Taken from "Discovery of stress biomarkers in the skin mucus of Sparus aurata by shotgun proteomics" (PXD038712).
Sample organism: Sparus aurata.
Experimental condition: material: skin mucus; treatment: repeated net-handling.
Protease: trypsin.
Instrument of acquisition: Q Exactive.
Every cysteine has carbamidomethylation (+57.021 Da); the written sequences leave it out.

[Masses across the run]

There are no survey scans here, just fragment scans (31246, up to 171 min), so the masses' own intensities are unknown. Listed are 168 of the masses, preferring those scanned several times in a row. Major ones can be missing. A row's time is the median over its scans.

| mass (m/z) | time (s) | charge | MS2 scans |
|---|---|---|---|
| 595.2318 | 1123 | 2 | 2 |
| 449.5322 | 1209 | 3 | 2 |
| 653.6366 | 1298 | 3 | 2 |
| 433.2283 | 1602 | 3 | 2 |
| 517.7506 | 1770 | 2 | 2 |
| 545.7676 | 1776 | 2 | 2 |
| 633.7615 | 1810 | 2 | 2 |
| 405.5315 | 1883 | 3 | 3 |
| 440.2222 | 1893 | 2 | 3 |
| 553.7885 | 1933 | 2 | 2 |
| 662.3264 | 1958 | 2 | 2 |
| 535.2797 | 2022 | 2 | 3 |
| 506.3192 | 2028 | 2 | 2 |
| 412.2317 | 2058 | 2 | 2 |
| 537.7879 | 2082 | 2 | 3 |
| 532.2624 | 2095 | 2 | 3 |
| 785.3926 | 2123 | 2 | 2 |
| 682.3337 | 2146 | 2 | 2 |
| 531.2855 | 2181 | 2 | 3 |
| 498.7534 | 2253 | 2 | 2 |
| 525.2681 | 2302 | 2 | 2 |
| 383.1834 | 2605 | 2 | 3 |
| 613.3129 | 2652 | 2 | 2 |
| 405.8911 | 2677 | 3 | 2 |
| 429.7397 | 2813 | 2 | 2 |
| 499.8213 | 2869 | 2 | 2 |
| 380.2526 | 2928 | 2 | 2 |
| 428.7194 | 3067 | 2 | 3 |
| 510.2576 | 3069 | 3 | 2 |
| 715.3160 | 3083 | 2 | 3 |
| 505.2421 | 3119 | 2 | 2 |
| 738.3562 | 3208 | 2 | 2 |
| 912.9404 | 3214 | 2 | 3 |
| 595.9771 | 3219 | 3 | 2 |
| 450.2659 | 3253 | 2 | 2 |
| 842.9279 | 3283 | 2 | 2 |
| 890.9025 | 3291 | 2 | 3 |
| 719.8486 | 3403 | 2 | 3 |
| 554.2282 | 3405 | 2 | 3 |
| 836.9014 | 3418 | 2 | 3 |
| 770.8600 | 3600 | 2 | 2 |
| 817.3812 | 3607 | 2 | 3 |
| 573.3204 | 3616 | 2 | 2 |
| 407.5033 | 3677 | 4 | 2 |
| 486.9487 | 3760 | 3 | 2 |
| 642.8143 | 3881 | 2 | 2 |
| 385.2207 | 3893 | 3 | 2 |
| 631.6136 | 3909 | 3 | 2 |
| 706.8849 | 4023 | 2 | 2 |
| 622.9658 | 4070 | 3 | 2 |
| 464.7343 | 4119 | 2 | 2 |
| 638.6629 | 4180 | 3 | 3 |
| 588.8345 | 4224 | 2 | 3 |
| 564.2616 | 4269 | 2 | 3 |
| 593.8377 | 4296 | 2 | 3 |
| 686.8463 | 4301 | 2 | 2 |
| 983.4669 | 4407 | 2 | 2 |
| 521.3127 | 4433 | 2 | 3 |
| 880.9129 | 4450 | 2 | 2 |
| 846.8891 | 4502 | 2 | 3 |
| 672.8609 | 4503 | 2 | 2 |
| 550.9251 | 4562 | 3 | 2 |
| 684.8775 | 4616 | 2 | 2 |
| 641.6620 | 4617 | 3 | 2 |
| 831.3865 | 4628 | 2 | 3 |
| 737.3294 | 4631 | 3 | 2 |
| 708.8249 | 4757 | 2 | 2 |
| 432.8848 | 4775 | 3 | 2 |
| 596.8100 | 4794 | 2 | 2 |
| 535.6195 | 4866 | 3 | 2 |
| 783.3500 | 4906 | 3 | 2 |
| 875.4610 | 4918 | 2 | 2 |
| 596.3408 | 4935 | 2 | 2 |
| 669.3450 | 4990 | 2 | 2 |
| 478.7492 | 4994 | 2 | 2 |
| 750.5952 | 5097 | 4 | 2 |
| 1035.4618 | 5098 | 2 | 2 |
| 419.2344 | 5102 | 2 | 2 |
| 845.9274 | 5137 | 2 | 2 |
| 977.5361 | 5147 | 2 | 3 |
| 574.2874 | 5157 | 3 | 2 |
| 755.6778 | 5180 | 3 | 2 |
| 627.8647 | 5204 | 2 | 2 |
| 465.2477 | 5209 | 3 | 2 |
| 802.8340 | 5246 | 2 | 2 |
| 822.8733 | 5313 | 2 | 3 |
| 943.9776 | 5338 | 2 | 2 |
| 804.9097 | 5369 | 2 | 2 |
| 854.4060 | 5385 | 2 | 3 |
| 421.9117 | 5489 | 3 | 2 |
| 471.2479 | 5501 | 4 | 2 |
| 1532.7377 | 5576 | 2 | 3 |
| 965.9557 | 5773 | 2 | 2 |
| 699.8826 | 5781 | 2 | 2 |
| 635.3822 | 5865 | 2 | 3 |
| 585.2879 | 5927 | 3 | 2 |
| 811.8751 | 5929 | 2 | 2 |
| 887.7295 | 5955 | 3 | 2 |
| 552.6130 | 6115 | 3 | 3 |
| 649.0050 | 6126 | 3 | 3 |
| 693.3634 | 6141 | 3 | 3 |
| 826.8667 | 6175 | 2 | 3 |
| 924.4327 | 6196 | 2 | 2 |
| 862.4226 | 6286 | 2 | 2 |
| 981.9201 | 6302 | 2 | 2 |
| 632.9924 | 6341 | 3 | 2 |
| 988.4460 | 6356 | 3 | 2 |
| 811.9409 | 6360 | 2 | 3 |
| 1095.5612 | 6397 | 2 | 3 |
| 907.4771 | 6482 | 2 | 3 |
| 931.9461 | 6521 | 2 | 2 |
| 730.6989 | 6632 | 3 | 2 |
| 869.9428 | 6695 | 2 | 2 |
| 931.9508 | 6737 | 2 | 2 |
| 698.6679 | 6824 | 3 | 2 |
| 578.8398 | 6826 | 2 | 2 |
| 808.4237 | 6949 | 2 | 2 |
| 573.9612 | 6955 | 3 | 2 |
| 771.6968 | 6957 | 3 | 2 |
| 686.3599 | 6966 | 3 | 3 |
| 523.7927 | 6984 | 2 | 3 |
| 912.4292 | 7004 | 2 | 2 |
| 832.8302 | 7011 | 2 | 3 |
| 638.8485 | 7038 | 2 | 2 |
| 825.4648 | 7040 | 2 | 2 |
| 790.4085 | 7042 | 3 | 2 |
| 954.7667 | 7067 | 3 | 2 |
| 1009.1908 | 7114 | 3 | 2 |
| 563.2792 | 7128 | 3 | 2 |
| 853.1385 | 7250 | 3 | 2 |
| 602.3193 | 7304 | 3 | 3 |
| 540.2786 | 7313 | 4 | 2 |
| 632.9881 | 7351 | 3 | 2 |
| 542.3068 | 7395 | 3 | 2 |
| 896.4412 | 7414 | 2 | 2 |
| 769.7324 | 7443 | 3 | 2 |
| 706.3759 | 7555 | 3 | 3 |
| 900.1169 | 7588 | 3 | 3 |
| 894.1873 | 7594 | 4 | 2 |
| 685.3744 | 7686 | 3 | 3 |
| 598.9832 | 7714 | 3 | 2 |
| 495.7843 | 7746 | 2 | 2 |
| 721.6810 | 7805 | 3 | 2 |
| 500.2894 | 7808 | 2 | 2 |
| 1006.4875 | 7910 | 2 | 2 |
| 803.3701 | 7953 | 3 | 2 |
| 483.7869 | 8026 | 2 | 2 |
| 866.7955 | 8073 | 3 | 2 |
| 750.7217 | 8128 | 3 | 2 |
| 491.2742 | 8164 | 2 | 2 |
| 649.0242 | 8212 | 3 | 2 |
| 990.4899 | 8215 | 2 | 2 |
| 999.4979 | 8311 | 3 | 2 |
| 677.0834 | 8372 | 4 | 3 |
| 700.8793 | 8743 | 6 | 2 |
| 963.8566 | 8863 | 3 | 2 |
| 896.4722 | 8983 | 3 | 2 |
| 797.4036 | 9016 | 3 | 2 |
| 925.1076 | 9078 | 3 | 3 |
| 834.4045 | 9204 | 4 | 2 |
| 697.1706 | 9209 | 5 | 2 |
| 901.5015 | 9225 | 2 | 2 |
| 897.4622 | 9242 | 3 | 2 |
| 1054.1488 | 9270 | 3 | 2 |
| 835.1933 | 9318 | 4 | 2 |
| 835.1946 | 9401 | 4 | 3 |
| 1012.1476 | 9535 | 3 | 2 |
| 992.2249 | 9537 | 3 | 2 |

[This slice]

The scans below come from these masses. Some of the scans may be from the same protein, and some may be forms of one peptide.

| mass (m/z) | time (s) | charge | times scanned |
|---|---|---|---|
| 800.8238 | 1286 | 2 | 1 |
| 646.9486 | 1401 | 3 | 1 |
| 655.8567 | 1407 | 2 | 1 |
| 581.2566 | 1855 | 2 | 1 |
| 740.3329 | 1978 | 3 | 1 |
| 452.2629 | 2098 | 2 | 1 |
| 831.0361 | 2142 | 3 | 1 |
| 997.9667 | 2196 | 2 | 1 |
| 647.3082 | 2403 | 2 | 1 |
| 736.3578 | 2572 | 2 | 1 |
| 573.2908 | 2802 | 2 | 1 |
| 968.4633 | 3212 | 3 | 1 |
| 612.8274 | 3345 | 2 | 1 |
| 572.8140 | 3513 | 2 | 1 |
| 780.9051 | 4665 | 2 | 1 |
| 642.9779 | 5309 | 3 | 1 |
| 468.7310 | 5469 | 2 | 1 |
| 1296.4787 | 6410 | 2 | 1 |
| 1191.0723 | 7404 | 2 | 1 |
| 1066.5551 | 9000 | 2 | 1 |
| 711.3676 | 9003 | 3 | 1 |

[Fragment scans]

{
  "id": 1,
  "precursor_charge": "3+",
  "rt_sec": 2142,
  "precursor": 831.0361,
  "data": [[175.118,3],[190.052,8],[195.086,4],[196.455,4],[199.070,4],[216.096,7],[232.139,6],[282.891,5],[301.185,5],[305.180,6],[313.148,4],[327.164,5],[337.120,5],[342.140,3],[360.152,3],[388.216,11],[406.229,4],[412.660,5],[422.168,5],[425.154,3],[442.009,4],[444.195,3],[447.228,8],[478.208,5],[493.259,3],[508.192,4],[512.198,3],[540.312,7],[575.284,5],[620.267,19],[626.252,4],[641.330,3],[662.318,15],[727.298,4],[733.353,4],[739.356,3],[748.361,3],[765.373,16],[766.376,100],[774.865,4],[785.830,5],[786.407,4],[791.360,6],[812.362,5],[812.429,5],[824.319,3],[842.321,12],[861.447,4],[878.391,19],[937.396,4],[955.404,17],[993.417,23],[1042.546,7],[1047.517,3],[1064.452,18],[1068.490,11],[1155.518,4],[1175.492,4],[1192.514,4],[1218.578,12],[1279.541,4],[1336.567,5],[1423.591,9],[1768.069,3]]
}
Leading candidate: GHESSQTDLLSGSQADSESQSQGR (0.99)
Protein: Replication timing regulatory factor 1 (rif1, A0A671Z0L4)
Fragment ions: y1 = 175.118, b2 = 195.086, y2 = 232.139, b8-H2O(2+) = 412.660, y4 = 447.228, b9(2+) = 478.208, y5 = 575.284, b6 = 626.252, y6 = 662.318, b7 = 727.298, y7 = 791.360, b8-H2O = 824.319, b8 = 842.321, y8 = 878.391, b9-H2O = 937.396, b9 = 955.404, y9 = 993.417, y10 = 1064.452, b10 = 1068.490, b11 = 1155.518, y11-NH3 = 1175.492, y11 = 1192.514, y12 = 1279.541, y13 = 1336.567, y14 = 1423.591
Another precursor seems to contribute: IGSSVGNADKLPTCDK, 2+, precursor 831.41. Ions: y3 = 422.168, y5 = 620.267, y6 = 733.353, y7 = 861.447, b11 = 1042.546, y11 = 1218.578

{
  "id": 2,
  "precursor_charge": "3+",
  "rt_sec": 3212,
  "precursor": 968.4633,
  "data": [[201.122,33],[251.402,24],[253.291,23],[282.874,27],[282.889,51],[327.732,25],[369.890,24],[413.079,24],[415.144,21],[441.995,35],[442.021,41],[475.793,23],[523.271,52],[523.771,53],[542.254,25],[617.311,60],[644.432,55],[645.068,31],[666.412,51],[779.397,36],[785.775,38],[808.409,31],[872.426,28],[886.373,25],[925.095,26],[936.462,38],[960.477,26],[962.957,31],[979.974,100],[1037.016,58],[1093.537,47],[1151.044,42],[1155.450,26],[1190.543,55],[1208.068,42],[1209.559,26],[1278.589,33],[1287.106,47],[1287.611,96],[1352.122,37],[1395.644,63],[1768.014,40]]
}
Leading candidate: ISEGTNDNLSQEGPQVSTPSDSQSIRR isolated at M+1 (0.85); else ISEGTN(deam)DNLSQEGPQVSTPSDSQSIRR (0.05)
Either deamidation, or the instrument picked a heavier isotope.
Protein: Replication timing regulatory factor 1 (rif1, A0A671Z0L4)
Fragment ions (top candidate): b2 = 201.122, y9(2+) = 523.271, y9(2+) isotope = 523.771, y11(2+) = 617.311, y14(2+) = 779.397, y16(2+) = 872.426, y17(2+) = 936.462, y18(2+) = 979.974, y20(2+) = 1093.537, y21(2+) = 1151.044, y22(2+) = 1208.068, y24-NH3(2+) = 1278.589, y24(2+) = 1287.106, y24(2+) isotope = 1287.611

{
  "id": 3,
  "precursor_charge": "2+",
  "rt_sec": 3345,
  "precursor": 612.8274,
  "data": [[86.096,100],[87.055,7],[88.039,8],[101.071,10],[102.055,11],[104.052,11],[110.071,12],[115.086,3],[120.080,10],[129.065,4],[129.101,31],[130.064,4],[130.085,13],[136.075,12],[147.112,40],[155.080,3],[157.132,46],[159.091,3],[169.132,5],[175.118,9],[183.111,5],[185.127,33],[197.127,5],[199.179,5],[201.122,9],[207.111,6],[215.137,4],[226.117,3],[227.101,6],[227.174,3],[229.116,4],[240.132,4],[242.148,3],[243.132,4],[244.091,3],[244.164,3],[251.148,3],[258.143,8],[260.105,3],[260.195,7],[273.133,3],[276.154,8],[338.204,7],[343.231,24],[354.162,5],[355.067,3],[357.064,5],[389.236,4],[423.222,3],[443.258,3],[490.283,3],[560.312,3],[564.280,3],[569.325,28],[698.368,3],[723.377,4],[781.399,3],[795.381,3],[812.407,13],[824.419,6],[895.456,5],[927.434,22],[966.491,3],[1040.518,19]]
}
Leading candidate: ALLDNEPEPVK (0.99)
Protein: Supervillin d (svild, A0A671UP99)
Fragment ions: immonium L/I = 86.096, immonium N = 87.055, immonium D = 88.039, immonium E = 102.055, y1-H2O = 129.101, y1-NH3 = 130.085, y1 = 147.112, a2 = 157.132, PV-CO internal = 169.132, b2 = 185.127, PV internal = 197.127, LL-CO internal = 199.179, LD-CO internal = 201.122, EP internal = 227.101, LL internal = 227.174, LD internal = 229.116, NE internal = 244.091, y3 = 343.231, PEPV internal = 423.222, y5 = 569.325, y6 = 698.368, y7-NH3 = 795.381, y7 = 812.407, y8 = 927.434, y9 = 1040.518

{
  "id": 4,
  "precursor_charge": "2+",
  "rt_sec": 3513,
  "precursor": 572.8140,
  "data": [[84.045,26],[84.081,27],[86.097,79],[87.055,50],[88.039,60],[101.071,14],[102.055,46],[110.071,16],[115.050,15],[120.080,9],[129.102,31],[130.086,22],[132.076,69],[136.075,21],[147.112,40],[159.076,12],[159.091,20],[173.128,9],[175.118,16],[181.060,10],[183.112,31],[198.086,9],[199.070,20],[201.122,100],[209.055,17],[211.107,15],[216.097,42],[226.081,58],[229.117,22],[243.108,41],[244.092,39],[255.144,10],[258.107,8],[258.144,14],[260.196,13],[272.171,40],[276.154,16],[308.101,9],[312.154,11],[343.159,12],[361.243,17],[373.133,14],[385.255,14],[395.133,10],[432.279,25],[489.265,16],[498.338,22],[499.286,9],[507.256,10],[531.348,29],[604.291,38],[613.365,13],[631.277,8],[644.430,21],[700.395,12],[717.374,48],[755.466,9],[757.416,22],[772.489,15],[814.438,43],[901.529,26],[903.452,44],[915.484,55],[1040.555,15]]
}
Leading candidate: NEEQIVATLK (0.99)
Protein: Pre-mRNA-processing factor 19 (PRPF19, A0A671WYI7)
Fragment ions: immonium E-H2O = 84.045, immonium K-NH3 = 84.081, immonium L/I = 86.097, a1 = 87.055, immonium Q = 101.071, immonium E = 102.055, y1-H2O = 129.102, y1-NH3 = 130.086, y1 = 147.112, a2 = 216.097, b2-H2O = 226.081, b2 = 244.092, y2 = 260.196, y3 = 361.243, b3 = 373.133, y4 = 432.279, y5 = 531.348, y6 = 644.430, y7-NH3 = 755.466, y7 = 772.489, y8 = 901.529
Another precursor seems to contribute: NQWIDNVEK, 2+, precursor 573.28. Ions: b2 = 243.108, y2 = 276.154, y4 = 489.265, y5 = 604.291, y6 = 717.374, y7 = 903.452

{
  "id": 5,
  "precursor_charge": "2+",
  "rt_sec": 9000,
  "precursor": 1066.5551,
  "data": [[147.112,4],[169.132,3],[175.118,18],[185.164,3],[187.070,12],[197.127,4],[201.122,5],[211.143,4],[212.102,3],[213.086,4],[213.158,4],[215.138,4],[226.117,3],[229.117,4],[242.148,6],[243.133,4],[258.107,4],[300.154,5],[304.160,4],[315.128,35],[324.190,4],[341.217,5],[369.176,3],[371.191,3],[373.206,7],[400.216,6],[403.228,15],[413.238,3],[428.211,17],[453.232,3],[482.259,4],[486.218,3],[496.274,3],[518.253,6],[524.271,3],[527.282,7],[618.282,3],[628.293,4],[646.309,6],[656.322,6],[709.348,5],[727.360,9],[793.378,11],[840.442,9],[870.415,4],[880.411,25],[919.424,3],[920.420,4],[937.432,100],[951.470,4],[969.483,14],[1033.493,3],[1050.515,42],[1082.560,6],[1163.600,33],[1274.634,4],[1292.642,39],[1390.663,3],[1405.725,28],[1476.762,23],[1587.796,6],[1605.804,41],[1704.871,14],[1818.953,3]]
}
Leading candidate: GEQLVEALELLGSFQDVER (0.90)
Protein: Vesicle-fusing ATPase (NSF, A0A671XHF0)
Fragment ions: y1 = 175.118, LV-CO internal = 185.164, b2 = 187.070, VE-CO internal = 201.122, LV internal = 213.158, LE-CO internal = 215.138, VE internal = 229.117, QL internal = 242.148, LE internal = 243.133, EQ internal = 258.107, VEA internal = 300.154, y2 = 304.160, b3 = 315.128, QLV internal = 341.217, EQL internal = 371.191, a4 = 400.216, y3 = 403.228, LVEA internal = 413.238, b4 = 428.211, y4 = 518.253, b5 = 527.282, y5 = 646.309, b6 = 656.322, b7-H2O = 709.348, b7 = 727.360, y6 = 793.378, b8 = 840.442, y7 = 880.411, y8-H2O = 919.424, y8-H2O isotope = 920.420, y8 = 937.432, b9-H2O = 951.470, b9 = 969.483, y9-NH3 = 1033.493, y9 = 1050.515, b10 = 1082.560, y10 = 1163.600, y11-H2O = 1274.634, y11 = 1292.642, y12 = 1405.725, y13 = 1476.762, y14-H2O = 1587.796, y14 = 1605.804, y15 = 1704.871

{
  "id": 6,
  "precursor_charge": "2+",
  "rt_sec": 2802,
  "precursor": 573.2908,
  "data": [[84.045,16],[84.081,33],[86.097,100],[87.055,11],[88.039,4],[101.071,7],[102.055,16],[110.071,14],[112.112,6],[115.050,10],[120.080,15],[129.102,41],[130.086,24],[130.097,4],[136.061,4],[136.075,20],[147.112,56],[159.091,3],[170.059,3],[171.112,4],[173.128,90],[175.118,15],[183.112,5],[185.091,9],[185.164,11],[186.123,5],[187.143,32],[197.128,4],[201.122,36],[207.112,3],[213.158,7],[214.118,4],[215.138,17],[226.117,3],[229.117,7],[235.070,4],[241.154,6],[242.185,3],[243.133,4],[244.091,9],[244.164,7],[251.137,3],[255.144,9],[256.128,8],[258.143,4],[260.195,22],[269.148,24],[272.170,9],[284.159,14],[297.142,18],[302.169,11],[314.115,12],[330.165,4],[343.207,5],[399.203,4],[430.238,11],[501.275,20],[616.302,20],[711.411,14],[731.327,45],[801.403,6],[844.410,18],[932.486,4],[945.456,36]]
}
Leading candidate: SITLDDASAPR (0.99)
Protein: Cold shock domain-containing protein E1 (CSDE1, A0A671Y4G4)
Fragment ions: immonium L/I = 86.097, immonium D = 88.039, a2 = 173.128, y1 = 175.118, b2-H2O = 183.112, IT-CO internal = 187.143, IT-H2O internal = 197.128, b2 = 201.122, IT internal = 215.138, LD internal = 229.117, y2-NH3 = 255.144, SAP internal = 256.128, y2 = 272.170, b3-H2O = 284.159, b3 = 302.169, TLD internal = 330.165, y3 = 343.207, y4 = 430.238, y5 = 501.275, y6 = 616.302, y7 = 731.327, y8 = 844.410, y9 = 945.456

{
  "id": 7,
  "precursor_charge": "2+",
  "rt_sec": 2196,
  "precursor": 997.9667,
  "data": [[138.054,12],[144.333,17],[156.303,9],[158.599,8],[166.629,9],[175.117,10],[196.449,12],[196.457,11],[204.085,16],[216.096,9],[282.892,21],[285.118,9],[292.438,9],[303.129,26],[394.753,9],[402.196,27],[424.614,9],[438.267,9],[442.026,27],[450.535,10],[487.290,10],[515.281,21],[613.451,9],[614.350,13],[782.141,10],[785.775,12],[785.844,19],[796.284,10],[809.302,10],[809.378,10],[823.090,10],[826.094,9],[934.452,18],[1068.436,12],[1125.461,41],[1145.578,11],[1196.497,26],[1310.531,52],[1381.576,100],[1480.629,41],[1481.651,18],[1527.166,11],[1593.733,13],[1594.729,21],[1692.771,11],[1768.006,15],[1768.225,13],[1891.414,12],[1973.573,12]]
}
Leading candidate: SSQVLVANAGSSESESSEAR (0.90)
Protein: Replication timing regulatory factor 1 (rif1, A0A671Z0L4)
Fragment ions: y1 = 175.117, SQ internal = 216.096, b3-H2O = 285.118, b3 = 303.129, b4 = 402.196, b5 = 515.281, b6 = 614.350, y10 = 1068.436, y11 = 1125.461, y12 = 1196.497, y13 = 1310.531, y14 = 1381.576, y15 = 1480.629, y16 = 1593.733, y16 isotope = 1594.729, y17 = 1692.771

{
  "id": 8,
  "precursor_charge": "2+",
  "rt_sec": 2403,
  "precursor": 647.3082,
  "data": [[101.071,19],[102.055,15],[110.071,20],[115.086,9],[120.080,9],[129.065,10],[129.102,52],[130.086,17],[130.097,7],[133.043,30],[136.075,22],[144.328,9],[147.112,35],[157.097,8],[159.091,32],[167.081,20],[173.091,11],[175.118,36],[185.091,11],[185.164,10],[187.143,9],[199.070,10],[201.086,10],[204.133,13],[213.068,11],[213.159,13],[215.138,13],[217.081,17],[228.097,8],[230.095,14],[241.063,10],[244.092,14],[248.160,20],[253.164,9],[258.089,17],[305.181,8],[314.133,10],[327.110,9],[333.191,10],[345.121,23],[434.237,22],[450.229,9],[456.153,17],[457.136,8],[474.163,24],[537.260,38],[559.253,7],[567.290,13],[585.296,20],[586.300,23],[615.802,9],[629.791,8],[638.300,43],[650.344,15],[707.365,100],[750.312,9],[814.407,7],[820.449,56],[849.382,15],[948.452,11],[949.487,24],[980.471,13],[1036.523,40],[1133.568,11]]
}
Leading candidate: CPSELGLSSTSR (0.99)
Protein: Supervillin d (svild, A0A671UP99)
Fragment ions: immonium E = 102.055, a1 = 133.043, PS-CO internal = 157.097, PS-H2O internal = 167.081, y1 = 175.118, PS internal = 185.091, SE-H2O internal = 199.070, SE internal = 217.081, a2 = 230.095, b2 = 258.089, PSE internal = 314.133, b3-H2O = 327.110, b3 = 345.121, y4 = 450.229, b4-H2O = 456.153, b4 = 474.163, y5 = 537.260, y11(2+) = 567.290, prec-H2O(2+) = 638.300, y6 = 650.344, y7 = 707.365, y8 = 820.449, y9 = 949.487, y10 = 1036.523, y11 = 1133.568

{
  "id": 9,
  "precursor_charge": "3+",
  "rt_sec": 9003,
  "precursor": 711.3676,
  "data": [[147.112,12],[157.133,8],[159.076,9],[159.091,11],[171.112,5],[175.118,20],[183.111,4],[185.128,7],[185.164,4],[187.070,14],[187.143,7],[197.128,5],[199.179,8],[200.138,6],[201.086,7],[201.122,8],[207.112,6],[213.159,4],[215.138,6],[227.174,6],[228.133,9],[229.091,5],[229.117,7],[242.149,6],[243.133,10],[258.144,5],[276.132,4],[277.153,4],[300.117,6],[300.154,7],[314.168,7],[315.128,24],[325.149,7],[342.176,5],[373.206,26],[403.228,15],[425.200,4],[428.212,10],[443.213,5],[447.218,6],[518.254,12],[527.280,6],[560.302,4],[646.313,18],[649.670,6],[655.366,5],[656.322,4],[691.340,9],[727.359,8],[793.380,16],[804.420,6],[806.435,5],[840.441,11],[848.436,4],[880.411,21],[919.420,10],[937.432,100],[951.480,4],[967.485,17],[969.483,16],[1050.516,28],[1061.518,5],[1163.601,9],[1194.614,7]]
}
Same neutral mass as scan 5, in a different charge state and at about the same time. The peaks in common include scan 5's y3, y4, y5, y6, y7, y8, y9 and y10.
Leading candidate: GEQLVEALELLGSFQDVER (0.99)
Protein: Vesicle-fusing ATPase (NSF, A0A671XHF0)
Fragment ions: AL-CO internal = 157.133, a2 = 159.076, LG internal = 171.112, y1 = 175.118, AL internal = 185.128, LV-CO internal = 185.164, b2 = 187.070, LL-CO internal = 199.179, EA internal = 201.086, VE-CO internal = 201.122, LV internal = 213.159, LE-CO internal = 215.138, LL internal = 227.174, VE internal = 229.117, QL internal = 242.149, LE internal = 243.133, LGS internal = 258.144, FQ internal = 276.132, VEA internal = 300.154, EAL internal = 314.168, b3 = 315.128, y3 = 403.228, b4 = 428.212, EALE internal = 443.213, y4 = 518.254, b5 = 527.280, y5 = 646.313, b6 = 656.322, b7 = 727.359, y6 = 793.380, b8 = 840.441, y7 = 880.411, y8-H2O = 919.420, y8 = 937.432, b9-H2O = 951.480, b9 = 969.483, y9 = 1050.516, y10 = 1163.601

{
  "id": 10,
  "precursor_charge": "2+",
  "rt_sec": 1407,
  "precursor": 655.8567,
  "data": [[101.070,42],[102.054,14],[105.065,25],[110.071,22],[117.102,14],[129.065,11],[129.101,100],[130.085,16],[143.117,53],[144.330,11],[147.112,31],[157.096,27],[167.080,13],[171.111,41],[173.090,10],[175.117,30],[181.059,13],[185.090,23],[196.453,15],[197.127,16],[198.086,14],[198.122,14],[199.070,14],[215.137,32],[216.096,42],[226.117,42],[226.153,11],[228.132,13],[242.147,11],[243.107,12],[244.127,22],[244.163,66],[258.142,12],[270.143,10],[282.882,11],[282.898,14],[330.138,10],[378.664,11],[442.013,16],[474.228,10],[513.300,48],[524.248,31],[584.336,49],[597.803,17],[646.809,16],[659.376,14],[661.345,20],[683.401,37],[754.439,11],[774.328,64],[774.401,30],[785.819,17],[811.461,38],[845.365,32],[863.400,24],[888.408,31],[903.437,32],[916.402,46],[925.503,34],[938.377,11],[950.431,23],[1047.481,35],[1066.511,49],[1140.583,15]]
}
Leading candidate: AVSQNGAVAPATPK (0.99)
Protein: Replication timing regulatory factor 1 (rif1, A0A671Z0L4)
Fragment ions: immonium Q = 101.070, y1-H2O = 129.101, y1-NH3 = 130.085, a2 = 143.117, y1 = 147.112, b2 = 171.111, y2-H2O = 226.153, GAV internal = 228.132, AVA internal = 242.147, NGA internal = 243.107, y2 = 244.163, b3 = 258.142, PAT internal = 270.143, SQN internal = 330.138, y5 = 513.300, y6 = 584.336, y7 = 683.401, y8 = 754.439, y9 = 811.461, y10 = 925.503, y12 = 1140.583
Another precursor seems to contribute: RAEAGSSDAAPSSDGSLDAAK, 3+, precursor 654.97. Ions: y7 = 661.345, b8 = 774.328, b9 = 845.365, y9 = 863.400, b10 = 916.402, y10 = 950.431, y11 = 1047.481

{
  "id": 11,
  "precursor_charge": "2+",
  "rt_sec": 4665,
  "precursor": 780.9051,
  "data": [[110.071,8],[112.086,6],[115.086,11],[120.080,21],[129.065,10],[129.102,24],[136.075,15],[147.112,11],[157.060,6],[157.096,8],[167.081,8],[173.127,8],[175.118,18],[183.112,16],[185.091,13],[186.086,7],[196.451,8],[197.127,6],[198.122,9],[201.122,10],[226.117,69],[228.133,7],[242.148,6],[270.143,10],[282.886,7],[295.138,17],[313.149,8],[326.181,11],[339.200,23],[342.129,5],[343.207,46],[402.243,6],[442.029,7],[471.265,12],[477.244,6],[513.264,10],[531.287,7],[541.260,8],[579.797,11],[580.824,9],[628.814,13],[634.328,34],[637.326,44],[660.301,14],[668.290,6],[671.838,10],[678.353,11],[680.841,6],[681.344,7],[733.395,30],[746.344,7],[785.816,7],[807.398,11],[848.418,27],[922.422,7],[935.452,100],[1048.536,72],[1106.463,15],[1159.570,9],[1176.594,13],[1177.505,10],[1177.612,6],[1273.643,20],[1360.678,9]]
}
Leading candidate: LSSPQLSDVYQPAR (0.99)
Protein: ADP-ribosylhydrolase ARH3 (ADPRS, A0A671XLQ6)
Fragment ions: immonium R-NH3 = 112.086, immonium Y = 136.075, SP-CO internal = 157.096, SP-H2O internal = 167.081, a2 = 173.127, y1 = 175.118, b2-H2O = 183.112, SP internal = 185.091, PQ-CO internal = 198.122, b2 = 201.122, PQ internal = 226.117, QL internal = 242.148, b3-H2O = 270.143, SPQ-H2O internal = 295.138, SPQ internal = 313.149, y3-NH3 = 326.181, PQL internal = 339.200, y3 = 343.207, y4 = 471.265, b5 = 513.264, PQLSD internal = 541.260, y10-H2O(2+) = 579.797, y11-NH3(2+) = 628.814, y5 = 634.328, y11(2+) = 637.326, y12-H2O(2+) = 671.838, y12(2+) = 680.841, y12(2+) isotope = 681.344, y6 = 733.395, y7 = 848.418, y8 = 935.452, y9 = 1048.536, y10-NH3 = 1159.570, y10 = 1176.594, y11 = 1273.643, y12 = 1360.678

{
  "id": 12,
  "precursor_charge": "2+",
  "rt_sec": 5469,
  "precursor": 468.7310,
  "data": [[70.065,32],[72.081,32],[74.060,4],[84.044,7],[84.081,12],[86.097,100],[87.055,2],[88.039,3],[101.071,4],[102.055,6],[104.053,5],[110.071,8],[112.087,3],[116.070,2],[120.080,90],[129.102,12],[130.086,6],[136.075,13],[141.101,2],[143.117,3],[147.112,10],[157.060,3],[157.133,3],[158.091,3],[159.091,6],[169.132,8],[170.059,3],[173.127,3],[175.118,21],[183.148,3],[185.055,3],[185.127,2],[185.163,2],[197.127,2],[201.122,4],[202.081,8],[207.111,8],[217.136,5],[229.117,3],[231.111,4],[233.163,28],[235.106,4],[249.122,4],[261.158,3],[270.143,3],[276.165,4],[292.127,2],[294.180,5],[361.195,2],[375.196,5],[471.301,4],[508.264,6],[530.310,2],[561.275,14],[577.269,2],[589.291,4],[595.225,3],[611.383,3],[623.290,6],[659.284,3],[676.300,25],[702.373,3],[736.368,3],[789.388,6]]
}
Leading candidate: FLDWAER (0.99)
Protein: Supervillin d (svild, A0A671UP99)
Fragment ions: immonium E-H2O = 84.044, immonium L/I = 86.097, immonium D = 88.039, immonium E = 102.055, immonium R-NH3 = 112.087, immonium F = 120.080, y1-NH3 = 158.091, immonium W = 159.091, y1 = 175.118, LD-CO internal = 201.122, LD internal = 229.117, a2 = 233.163, b2 = 261.158, y3 = 375.196, y4 = 561.275, y5 = 676.300, y6 = 789.388

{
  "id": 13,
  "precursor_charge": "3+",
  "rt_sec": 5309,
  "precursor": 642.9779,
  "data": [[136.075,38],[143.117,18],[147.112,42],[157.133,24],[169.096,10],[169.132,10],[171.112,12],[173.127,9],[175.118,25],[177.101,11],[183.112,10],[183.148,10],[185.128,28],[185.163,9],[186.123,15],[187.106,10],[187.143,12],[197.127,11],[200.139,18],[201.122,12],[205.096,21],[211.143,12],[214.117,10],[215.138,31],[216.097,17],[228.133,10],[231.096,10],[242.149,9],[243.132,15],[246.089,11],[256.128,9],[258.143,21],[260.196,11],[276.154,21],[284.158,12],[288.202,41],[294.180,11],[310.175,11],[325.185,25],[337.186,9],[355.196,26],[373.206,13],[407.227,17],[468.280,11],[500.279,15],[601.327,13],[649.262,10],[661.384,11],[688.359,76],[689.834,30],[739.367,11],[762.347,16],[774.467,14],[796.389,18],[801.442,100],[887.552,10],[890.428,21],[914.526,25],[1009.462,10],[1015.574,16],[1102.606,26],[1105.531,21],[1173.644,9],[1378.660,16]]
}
Leading candidate: FGMNVSSVSQKIEEDEK (0.99)
Protein: SAP domain containing ribonucleoprotein (sarnp, A0A671UZD7)
Fragment ions: y1 = 147.112, a2 = 177.101, b2 = 205.096, y2-H2O = 258.143, y2 = 276.154, y5 = 649.262, y12(2+) = 689.834, y13(2+) = 739.367, y6 = 762.347, y14(2+) = 796.389, y16(2+) = 890.428, y9 = 1105.531, y12 = 1378.660
Another precursor seems to contribute: IASTILSTPDLR, 2+, precursor 643.87. Ions: y1 = 175.118, b2 = 185.128, y2 = 288.202, b4 = 373.206, y4 = 500.279, y5 = 601.327, y6 = 688.359, y7 = 801.442, y8 = 914.526, y9 = 1015.574, y10 = 1102.606, y11 = 1173.644

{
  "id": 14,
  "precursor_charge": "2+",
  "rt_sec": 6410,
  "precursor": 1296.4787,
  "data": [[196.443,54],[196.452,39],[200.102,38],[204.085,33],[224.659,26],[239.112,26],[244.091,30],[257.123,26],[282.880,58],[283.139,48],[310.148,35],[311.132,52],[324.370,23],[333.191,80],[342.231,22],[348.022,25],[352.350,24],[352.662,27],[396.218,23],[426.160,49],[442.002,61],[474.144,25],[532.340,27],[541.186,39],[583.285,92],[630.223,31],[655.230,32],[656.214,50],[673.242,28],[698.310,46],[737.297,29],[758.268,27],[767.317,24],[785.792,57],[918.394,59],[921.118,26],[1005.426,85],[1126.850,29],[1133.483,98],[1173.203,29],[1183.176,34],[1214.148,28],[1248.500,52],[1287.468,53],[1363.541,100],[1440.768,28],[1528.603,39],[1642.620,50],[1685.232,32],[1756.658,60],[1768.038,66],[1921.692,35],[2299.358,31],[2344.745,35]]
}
Leading candidate: QAGADDDYDDYDDGASGYDSYWK (0.99)
Protein: Zinc finger protein 330 (ZNF330, A0A671V5H1)
Fragment ions: b2 = 200.102, b3-H2O = 239.112, GAD internal = 244.091, b3 = 257.123, b4-H2O = 310.148, b4-NH3 = 311.132, y2 = 333.191, b5-NH3 = 426.160, b6-NH3 = 541.186, y4 = 583.285, b7-H2O = 655.230, b7-NH3 = 656.214, b7 = 673.242, y5 = 698.310, y7 = 918.394, y8 = 1005.426, y10 = 1133.483, y11 = 1248.500, prec-H2O(2+) = 1287.468, y12 = 1363.541, y15 = 1756.658

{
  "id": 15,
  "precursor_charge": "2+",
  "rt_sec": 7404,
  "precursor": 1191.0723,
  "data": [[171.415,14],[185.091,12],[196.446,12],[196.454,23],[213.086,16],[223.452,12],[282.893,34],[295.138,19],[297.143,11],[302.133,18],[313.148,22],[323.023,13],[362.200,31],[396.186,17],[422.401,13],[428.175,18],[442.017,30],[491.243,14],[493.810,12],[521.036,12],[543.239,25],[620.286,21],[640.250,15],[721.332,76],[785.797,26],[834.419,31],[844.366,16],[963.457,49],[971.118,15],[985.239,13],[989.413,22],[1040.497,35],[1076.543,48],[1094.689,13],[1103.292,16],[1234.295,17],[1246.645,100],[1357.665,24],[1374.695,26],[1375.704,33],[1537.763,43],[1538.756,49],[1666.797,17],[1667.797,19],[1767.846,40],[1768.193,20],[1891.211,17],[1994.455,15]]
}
Leading candidate: SVDPSQTEYQGLIEITEEGGTK (0.99)
Protein: Cold shock domain-containing protein E1 (CSDE1, A0A671Y4G4)
Fragment ions: PS internal = 185.091, DP internal = 213.086, PSQ-H2O internal = 295.138, b3 = 302.133, PSQ internal = 313.148, y4 = 362.200, DPSQ internal = 428.175, y5 = 491.243, PSQTE internal = 543.239, y6 = 620.286, y7 = 721.332, y8 = 834.419, b8 = 844.366, y9 = 963.457, b9-H2O = 989.413, y19(2+) = 1040.497, y10 = 1076.543, y12 = 1246.645, y13-NH3 = 1357.665, y13 = 1374.695, y13 isotope = 1375.704, y14 = 1537.763, y14 isotope = 1538.756, y15 = 1666.797, y15 isotope = 1667.797, y16 = 1767.846

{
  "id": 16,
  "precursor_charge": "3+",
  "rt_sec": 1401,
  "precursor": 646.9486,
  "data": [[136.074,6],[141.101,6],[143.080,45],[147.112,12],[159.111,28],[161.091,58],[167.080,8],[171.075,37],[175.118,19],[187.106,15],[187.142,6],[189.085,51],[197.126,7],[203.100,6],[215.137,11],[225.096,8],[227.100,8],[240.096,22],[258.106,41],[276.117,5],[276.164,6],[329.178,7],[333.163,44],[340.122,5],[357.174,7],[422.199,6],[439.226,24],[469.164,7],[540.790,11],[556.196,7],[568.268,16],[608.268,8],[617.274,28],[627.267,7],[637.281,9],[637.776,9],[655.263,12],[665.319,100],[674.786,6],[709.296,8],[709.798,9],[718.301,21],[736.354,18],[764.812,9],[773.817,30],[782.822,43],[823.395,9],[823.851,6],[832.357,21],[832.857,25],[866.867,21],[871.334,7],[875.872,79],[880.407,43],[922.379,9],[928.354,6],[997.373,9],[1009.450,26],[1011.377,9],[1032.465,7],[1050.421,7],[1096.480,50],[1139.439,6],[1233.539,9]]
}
Leading candidate: STSVESDHSEGSAPEYTR (0.99)
Protein: Supervillin d (svild, A0A671UP99)
Fragment ions: immonium Y = 136.074, SV-CO internal = 159.111, a2 = 161.091, b2-H2O = 171.075, y1 = 175.118, SV internal = 187.106, b2 = 189.085, HS internal = 225.096, PE internal = 227.100, b3-H2O = 258.106, b3 = 276.117, y2 = 276.164, y5(2+) = 333.163, SDH internal = 340.122, b4-H2O = 357.174, y3-NH3 = 422.199, y3 = 439.226, ESDH internal = 469.164, y4 = 568.268, y11-H2O(2+) = 608.268, y11(2+) = 617.274, y5 = 665.319, y12(2+) = 674.786, y13-H2O(2+) = 709.296, y13-H2O(2+) isotope = 709.798, y13(2+) = 718.301, y6 = 736.354, y14-H2O(2+) = 773.817, y14(2+) = 782.822, y7 = 823.395, y15(2+) = 832.357, y15(2+) isotope = 832.857, y16-H2O(2+) = 866.867, y16(2+) = 875.872, y8 = 880.407, y9 = 1009.450, y10 = 1096.480, y11 = 1233.539

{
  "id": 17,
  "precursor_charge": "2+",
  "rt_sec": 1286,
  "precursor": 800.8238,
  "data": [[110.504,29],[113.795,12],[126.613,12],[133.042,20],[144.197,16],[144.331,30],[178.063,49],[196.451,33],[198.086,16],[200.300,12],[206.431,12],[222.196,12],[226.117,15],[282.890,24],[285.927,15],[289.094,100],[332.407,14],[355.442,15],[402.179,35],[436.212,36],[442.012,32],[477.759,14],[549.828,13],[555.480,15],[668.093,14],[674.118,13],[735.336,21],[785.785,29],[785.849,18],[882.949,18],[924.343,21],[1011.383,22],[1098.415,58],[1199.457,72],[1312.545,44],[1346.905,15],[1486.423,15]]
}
Leading candidate: CQLTSSDEEDSSSR (0.90)
Protein: Supervillin d (svild, A0A671UP99)
Fragment ions: a1 = 133.042, b2 = 289.094, b3 = 402.179, y4 = 436.212, y8 = 924.343, y9 = 1011.383, y10 = 1098.415, y11 = 1199.457, y12 = 1312.545

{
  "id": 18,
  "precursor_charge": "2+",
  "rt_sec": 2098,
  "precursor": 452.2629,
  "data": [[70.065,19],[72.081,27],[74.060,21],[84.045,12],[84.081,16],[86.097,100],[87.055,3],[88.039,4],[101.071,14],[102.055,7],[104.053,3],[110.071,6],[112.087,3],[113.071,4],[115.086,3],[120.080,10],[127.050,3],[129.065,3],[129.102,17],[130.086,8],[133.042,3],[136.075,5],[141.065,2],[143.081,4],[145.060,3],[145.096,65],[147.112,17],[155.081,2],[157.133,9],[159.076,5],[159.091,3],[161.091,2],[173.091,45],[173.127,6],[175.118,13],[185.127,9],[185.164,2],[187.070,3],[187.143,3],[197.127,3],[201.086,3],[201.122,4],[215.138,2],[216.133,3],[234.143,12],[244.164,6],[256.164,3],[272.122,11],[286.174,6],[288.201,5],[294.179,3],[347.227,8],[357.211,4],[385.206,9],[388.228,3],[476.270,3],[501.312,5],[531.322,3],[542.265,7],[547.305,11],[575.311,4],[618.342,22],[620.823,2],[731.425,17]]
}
Leading candidate: TALAAEISK (0.99)
Protein: Vesicle-fusing ATPase (NSF, A0A671XHF0)
Fragment ions: a1 = 74.060, immonium E-H2O = 84.045, immonium K-NH3 = 84.081, immonium L/I = 86.097, immonium E = 102.055, AA-CO internal = 115.086, y1-H2O = 129.102, y1-NH3 = 130.086, AA internal = 143.081, a2 = 145.096, y1 = 147.112, b2-H2O = 155.081, AL-CO internal = 157.133, b2 = 173.091, IS-CO internal = 173.127, AL internal = 185.127, AE internal = 201.086, IS internal = 201.122, y2-H2O = 216.133, y2 = 234.143, ALA internal = 256.164, AAE internal = 272.122, b3 = 286.174, y3 = 347.227, b4 = 357.211, LAAE internal = 385.206, y4 = 476.270, y5 = 547.305, y6 = 618.342, y7 = 731.425

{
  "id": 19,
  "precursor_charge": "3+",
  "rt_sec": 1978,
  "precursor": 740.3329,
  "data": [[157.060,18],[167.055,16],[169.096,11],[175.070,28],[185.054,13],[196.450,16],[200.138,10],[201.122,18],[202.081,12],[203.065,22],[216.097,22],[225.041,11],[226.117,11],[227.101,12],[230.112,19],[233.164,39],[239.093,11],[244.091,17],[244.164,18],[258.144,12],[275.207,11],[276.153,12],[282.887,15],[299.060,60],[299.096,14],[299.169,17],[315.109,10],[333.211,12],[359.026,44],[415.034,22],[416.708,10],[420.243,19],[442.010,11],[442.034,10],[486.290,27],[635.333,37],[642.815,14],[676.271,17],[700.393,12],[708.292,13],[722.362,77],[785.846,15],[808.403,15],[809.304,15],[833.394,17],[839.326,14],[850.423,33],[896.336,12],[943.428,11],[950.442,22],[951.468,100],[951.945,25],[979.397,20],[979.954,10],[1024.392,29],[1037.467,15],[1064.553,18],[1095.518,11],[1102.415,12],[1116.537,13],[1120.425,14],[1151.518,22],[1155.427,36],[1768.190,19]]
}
Leading candidate: DSNPEEHSQMITQSSQSSVK (0.99)
Protein: Replication timing regulatory factor 1 (rif1, A0A671Z0L4)
Fragment ions: a2 = 175.070, b2-H2O = 185.054, SN internal = 202.081, b2 = 203.065, SQ internal = 216.097, PE internal = 227.101, TQ internal = 230.112, b3-H2O = 299.096, y3 = 333.211, y8-H2O(2+) = 416.708, y4 = 420.243, y6 = 635.333, PEEHSQ internal = 708.292, y7 = 722.362, b7 = 809.304, y8-NH3 = 833.394, y8 = 850.423, b8 = 896.336, y17-NH3(2+) = 943.428, y9 = 951.468, y17(2+) = 951.945, b9 = 1024.392, y10 = 1064.553, b10 = 1155.427
Another precursor seems to contribute: SDQNSGDYEPIEK, 2+, precursor 741.32. Ions: y2 = 276.153, y4 = 486.290, y8 = 950.442, y9 = 1037.467, y10 = 1151.518

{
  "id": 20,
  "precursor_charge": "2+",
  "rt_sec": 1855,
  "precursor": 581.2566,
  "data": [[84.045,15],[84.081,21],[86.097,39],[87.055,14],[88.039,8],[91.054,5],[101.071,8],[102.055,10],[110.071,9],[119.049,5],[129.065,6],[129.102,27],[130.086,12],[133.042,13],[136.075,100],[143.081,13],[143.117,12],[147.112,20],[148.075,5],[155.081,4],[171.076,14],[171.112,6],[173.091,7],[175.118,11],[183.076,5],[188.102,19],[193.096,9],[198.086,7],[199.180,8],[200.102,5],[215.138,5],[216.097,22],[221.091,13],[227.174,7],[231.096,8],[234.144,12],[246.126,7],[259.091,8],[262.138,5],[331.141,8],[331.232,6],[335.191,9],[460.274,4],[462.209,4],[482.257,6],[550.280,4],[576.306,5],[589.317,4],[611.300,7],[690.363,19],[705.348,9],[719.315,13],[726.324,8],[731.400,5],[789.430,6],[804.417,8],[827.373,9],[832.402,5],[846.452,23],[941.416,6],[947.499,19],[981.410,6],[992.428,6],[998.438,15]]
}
Leading candidate: YGNTDEFTSK (0.99)
Protein: Supervillin d (svild, A0A671UP99)
Fragment ions: immonium E-H2O = 84.045, immonium K-NH3 = 84.081, immonium N = 87.055, immonium D = 88.039, immonium E = 102.055, y1-H2O = 129.102, y1-NH3 = 130.086, immonium Y = 136.075, y1 = 147.112, a2 = 193.096, b2 = 221.091, y2 = 234.144, y3 = 335.191, y8-H2O(2+) = 462.209, y4 = 482.257, y5 = 611.300, y6 = 726.324, y7 = 827.373, y8 = 941.416, y9-NH3 = 981.410, y9 = 998.438
Another precursor seems to contribute: NTTGVTEEALK, 2+, precursor 581.80. Ions: b2 = 216.097, y3 = 331.232, y4 = 460.274, y5 = 589.317, y6 = 690.363, y7 = 789.430, y8 = 846.452, y9 = 947.499

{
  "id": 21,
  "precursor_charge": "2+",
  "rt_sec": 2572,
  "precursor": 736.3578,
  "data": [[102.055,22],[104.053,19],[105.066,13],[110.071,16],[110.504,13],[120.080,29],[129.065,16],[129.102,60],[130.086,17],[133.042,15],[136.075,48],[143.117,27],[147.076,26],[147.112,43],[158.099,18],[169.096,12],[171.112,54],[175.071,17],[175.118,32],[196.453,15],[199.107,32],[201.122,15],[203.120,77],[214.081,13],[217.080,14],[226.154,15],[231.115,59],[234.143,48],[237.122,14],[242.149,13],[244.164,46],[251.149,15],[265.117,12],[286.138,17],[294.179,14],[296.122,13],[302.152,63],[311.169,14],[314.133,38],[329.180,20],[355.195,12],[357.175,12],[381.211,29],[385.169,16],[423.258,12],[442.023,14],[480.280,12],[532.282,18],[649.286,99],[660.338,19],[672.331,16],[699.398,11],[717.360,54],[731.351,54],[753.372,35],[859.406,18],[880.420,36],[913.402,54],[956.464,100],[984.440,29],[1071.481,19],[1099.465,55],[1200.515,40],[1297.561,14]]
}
Leading candidate: MVAVDPGAPTEQEK (0.99)
Protein: Kinase (ITPKC, A0A671VZP4)
Fragment ions: immonium E = 102.055, immonium M = 104.053, y1-H2O = 129.102, y1-NH3 = 130.086, y1 = 147.112, a2 = 203.120, b2 = 231.115, AVD internal = 286.138, b3 = 302.152, y6 = 731.351, y8 = 859.406, y9 = 956.464, y10 = 1071.481

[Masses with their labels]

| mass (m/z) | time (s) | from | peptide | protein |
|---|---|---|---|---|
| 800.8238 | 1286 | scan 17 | CQLTSSDEEDSSSR | svild |
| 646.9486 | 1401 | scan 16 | STSVESDHSEGSAPEYTR | svild |
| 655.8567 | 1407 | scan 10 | AVSQNGAVAPATPK | rif1 |
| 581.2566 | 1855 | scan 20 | YGNTDEFTSK | svild |
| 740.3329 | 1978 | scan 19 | DSNPEEHSQMITQSSQSSVK | rif1 |
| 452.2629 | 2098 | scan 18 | TALAAEISK | NSF |
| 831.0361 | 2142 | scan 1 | GHESSQTDLLSGSQADSESQSQGR | rif1 |
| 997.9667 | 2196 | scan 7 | SSQVLVANAGSSESESSEAR | rif1 |
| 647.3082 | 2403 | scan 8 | CPSELGLSSTSR | svild |
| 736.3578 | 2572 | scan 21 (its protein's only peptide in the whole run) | MVAVDPGAPTEQEK | ITPKC (rests on one peptide) |
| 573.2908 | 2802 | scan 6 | SITLDDASAPR | CSDE1 |
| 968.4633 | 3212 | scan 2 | ISEGTNDNLSQEGPQVSTPSDSQSIRR isolated at M+1 | rif1 |
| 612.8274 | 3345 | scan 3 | ALLDNEPEPVK | svild |
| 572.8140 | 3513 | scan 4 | NEEQIVATLK | PRPF19 |
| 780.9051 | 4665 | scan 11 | LSSPQLSDVYQPAR | ADPRS |
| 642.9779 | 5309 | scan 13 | FGMNVSSVSQKIEEDEK | sarnp |
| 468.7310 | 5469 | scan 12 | FLDWAER | svild |
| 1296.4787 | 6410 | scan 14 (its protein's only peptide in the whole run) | QAGADDDYDDYDDGASGYDSYWK | ZNF330 (rests on one peptide) |
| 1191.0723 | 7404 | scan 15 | SVDPSQTEYQGLIEITEEGGTK | CSDE1 |
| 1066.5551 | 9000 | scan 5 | GEQLVEALELLGSFQDVER | NSF |
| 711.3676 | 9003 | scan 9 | GEQLVEALELLGSFQDVER | NSF |

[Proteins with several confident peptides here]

- Scans 1, 2, 7, 10 and 19: 5 peptides of Replication timing regulatory factor 1 (rif1, A0A671Z0L4). These scans cover residues 387-400, 1431-1454, 1562-1581, 1709-1735 and 1828-1847 of its 2489 residues.
- Scans 3, 8, 12, 16, 17 and 20: 6 peptides of Supervillin d (svild, A0A671UP99). These scans cover residues 34-43, 176-189, 265-282, 954-960, 995-1005 and 1230-1241 of its 1491 residues.
- Scans 5, 9 and 18: 2 peptides of Vesicle-fusing ATPase (NSF, A0A671XHF0). These scans cover residues 543-551 and 666-684 of its 745 residues.
- Scans 6 and 15: 2 peptides of Cold shock domain-containing protein E1 (CSDE1, A0A671Y4G4). These scans cover residues 689-710 and 841-851 of its 880 residues.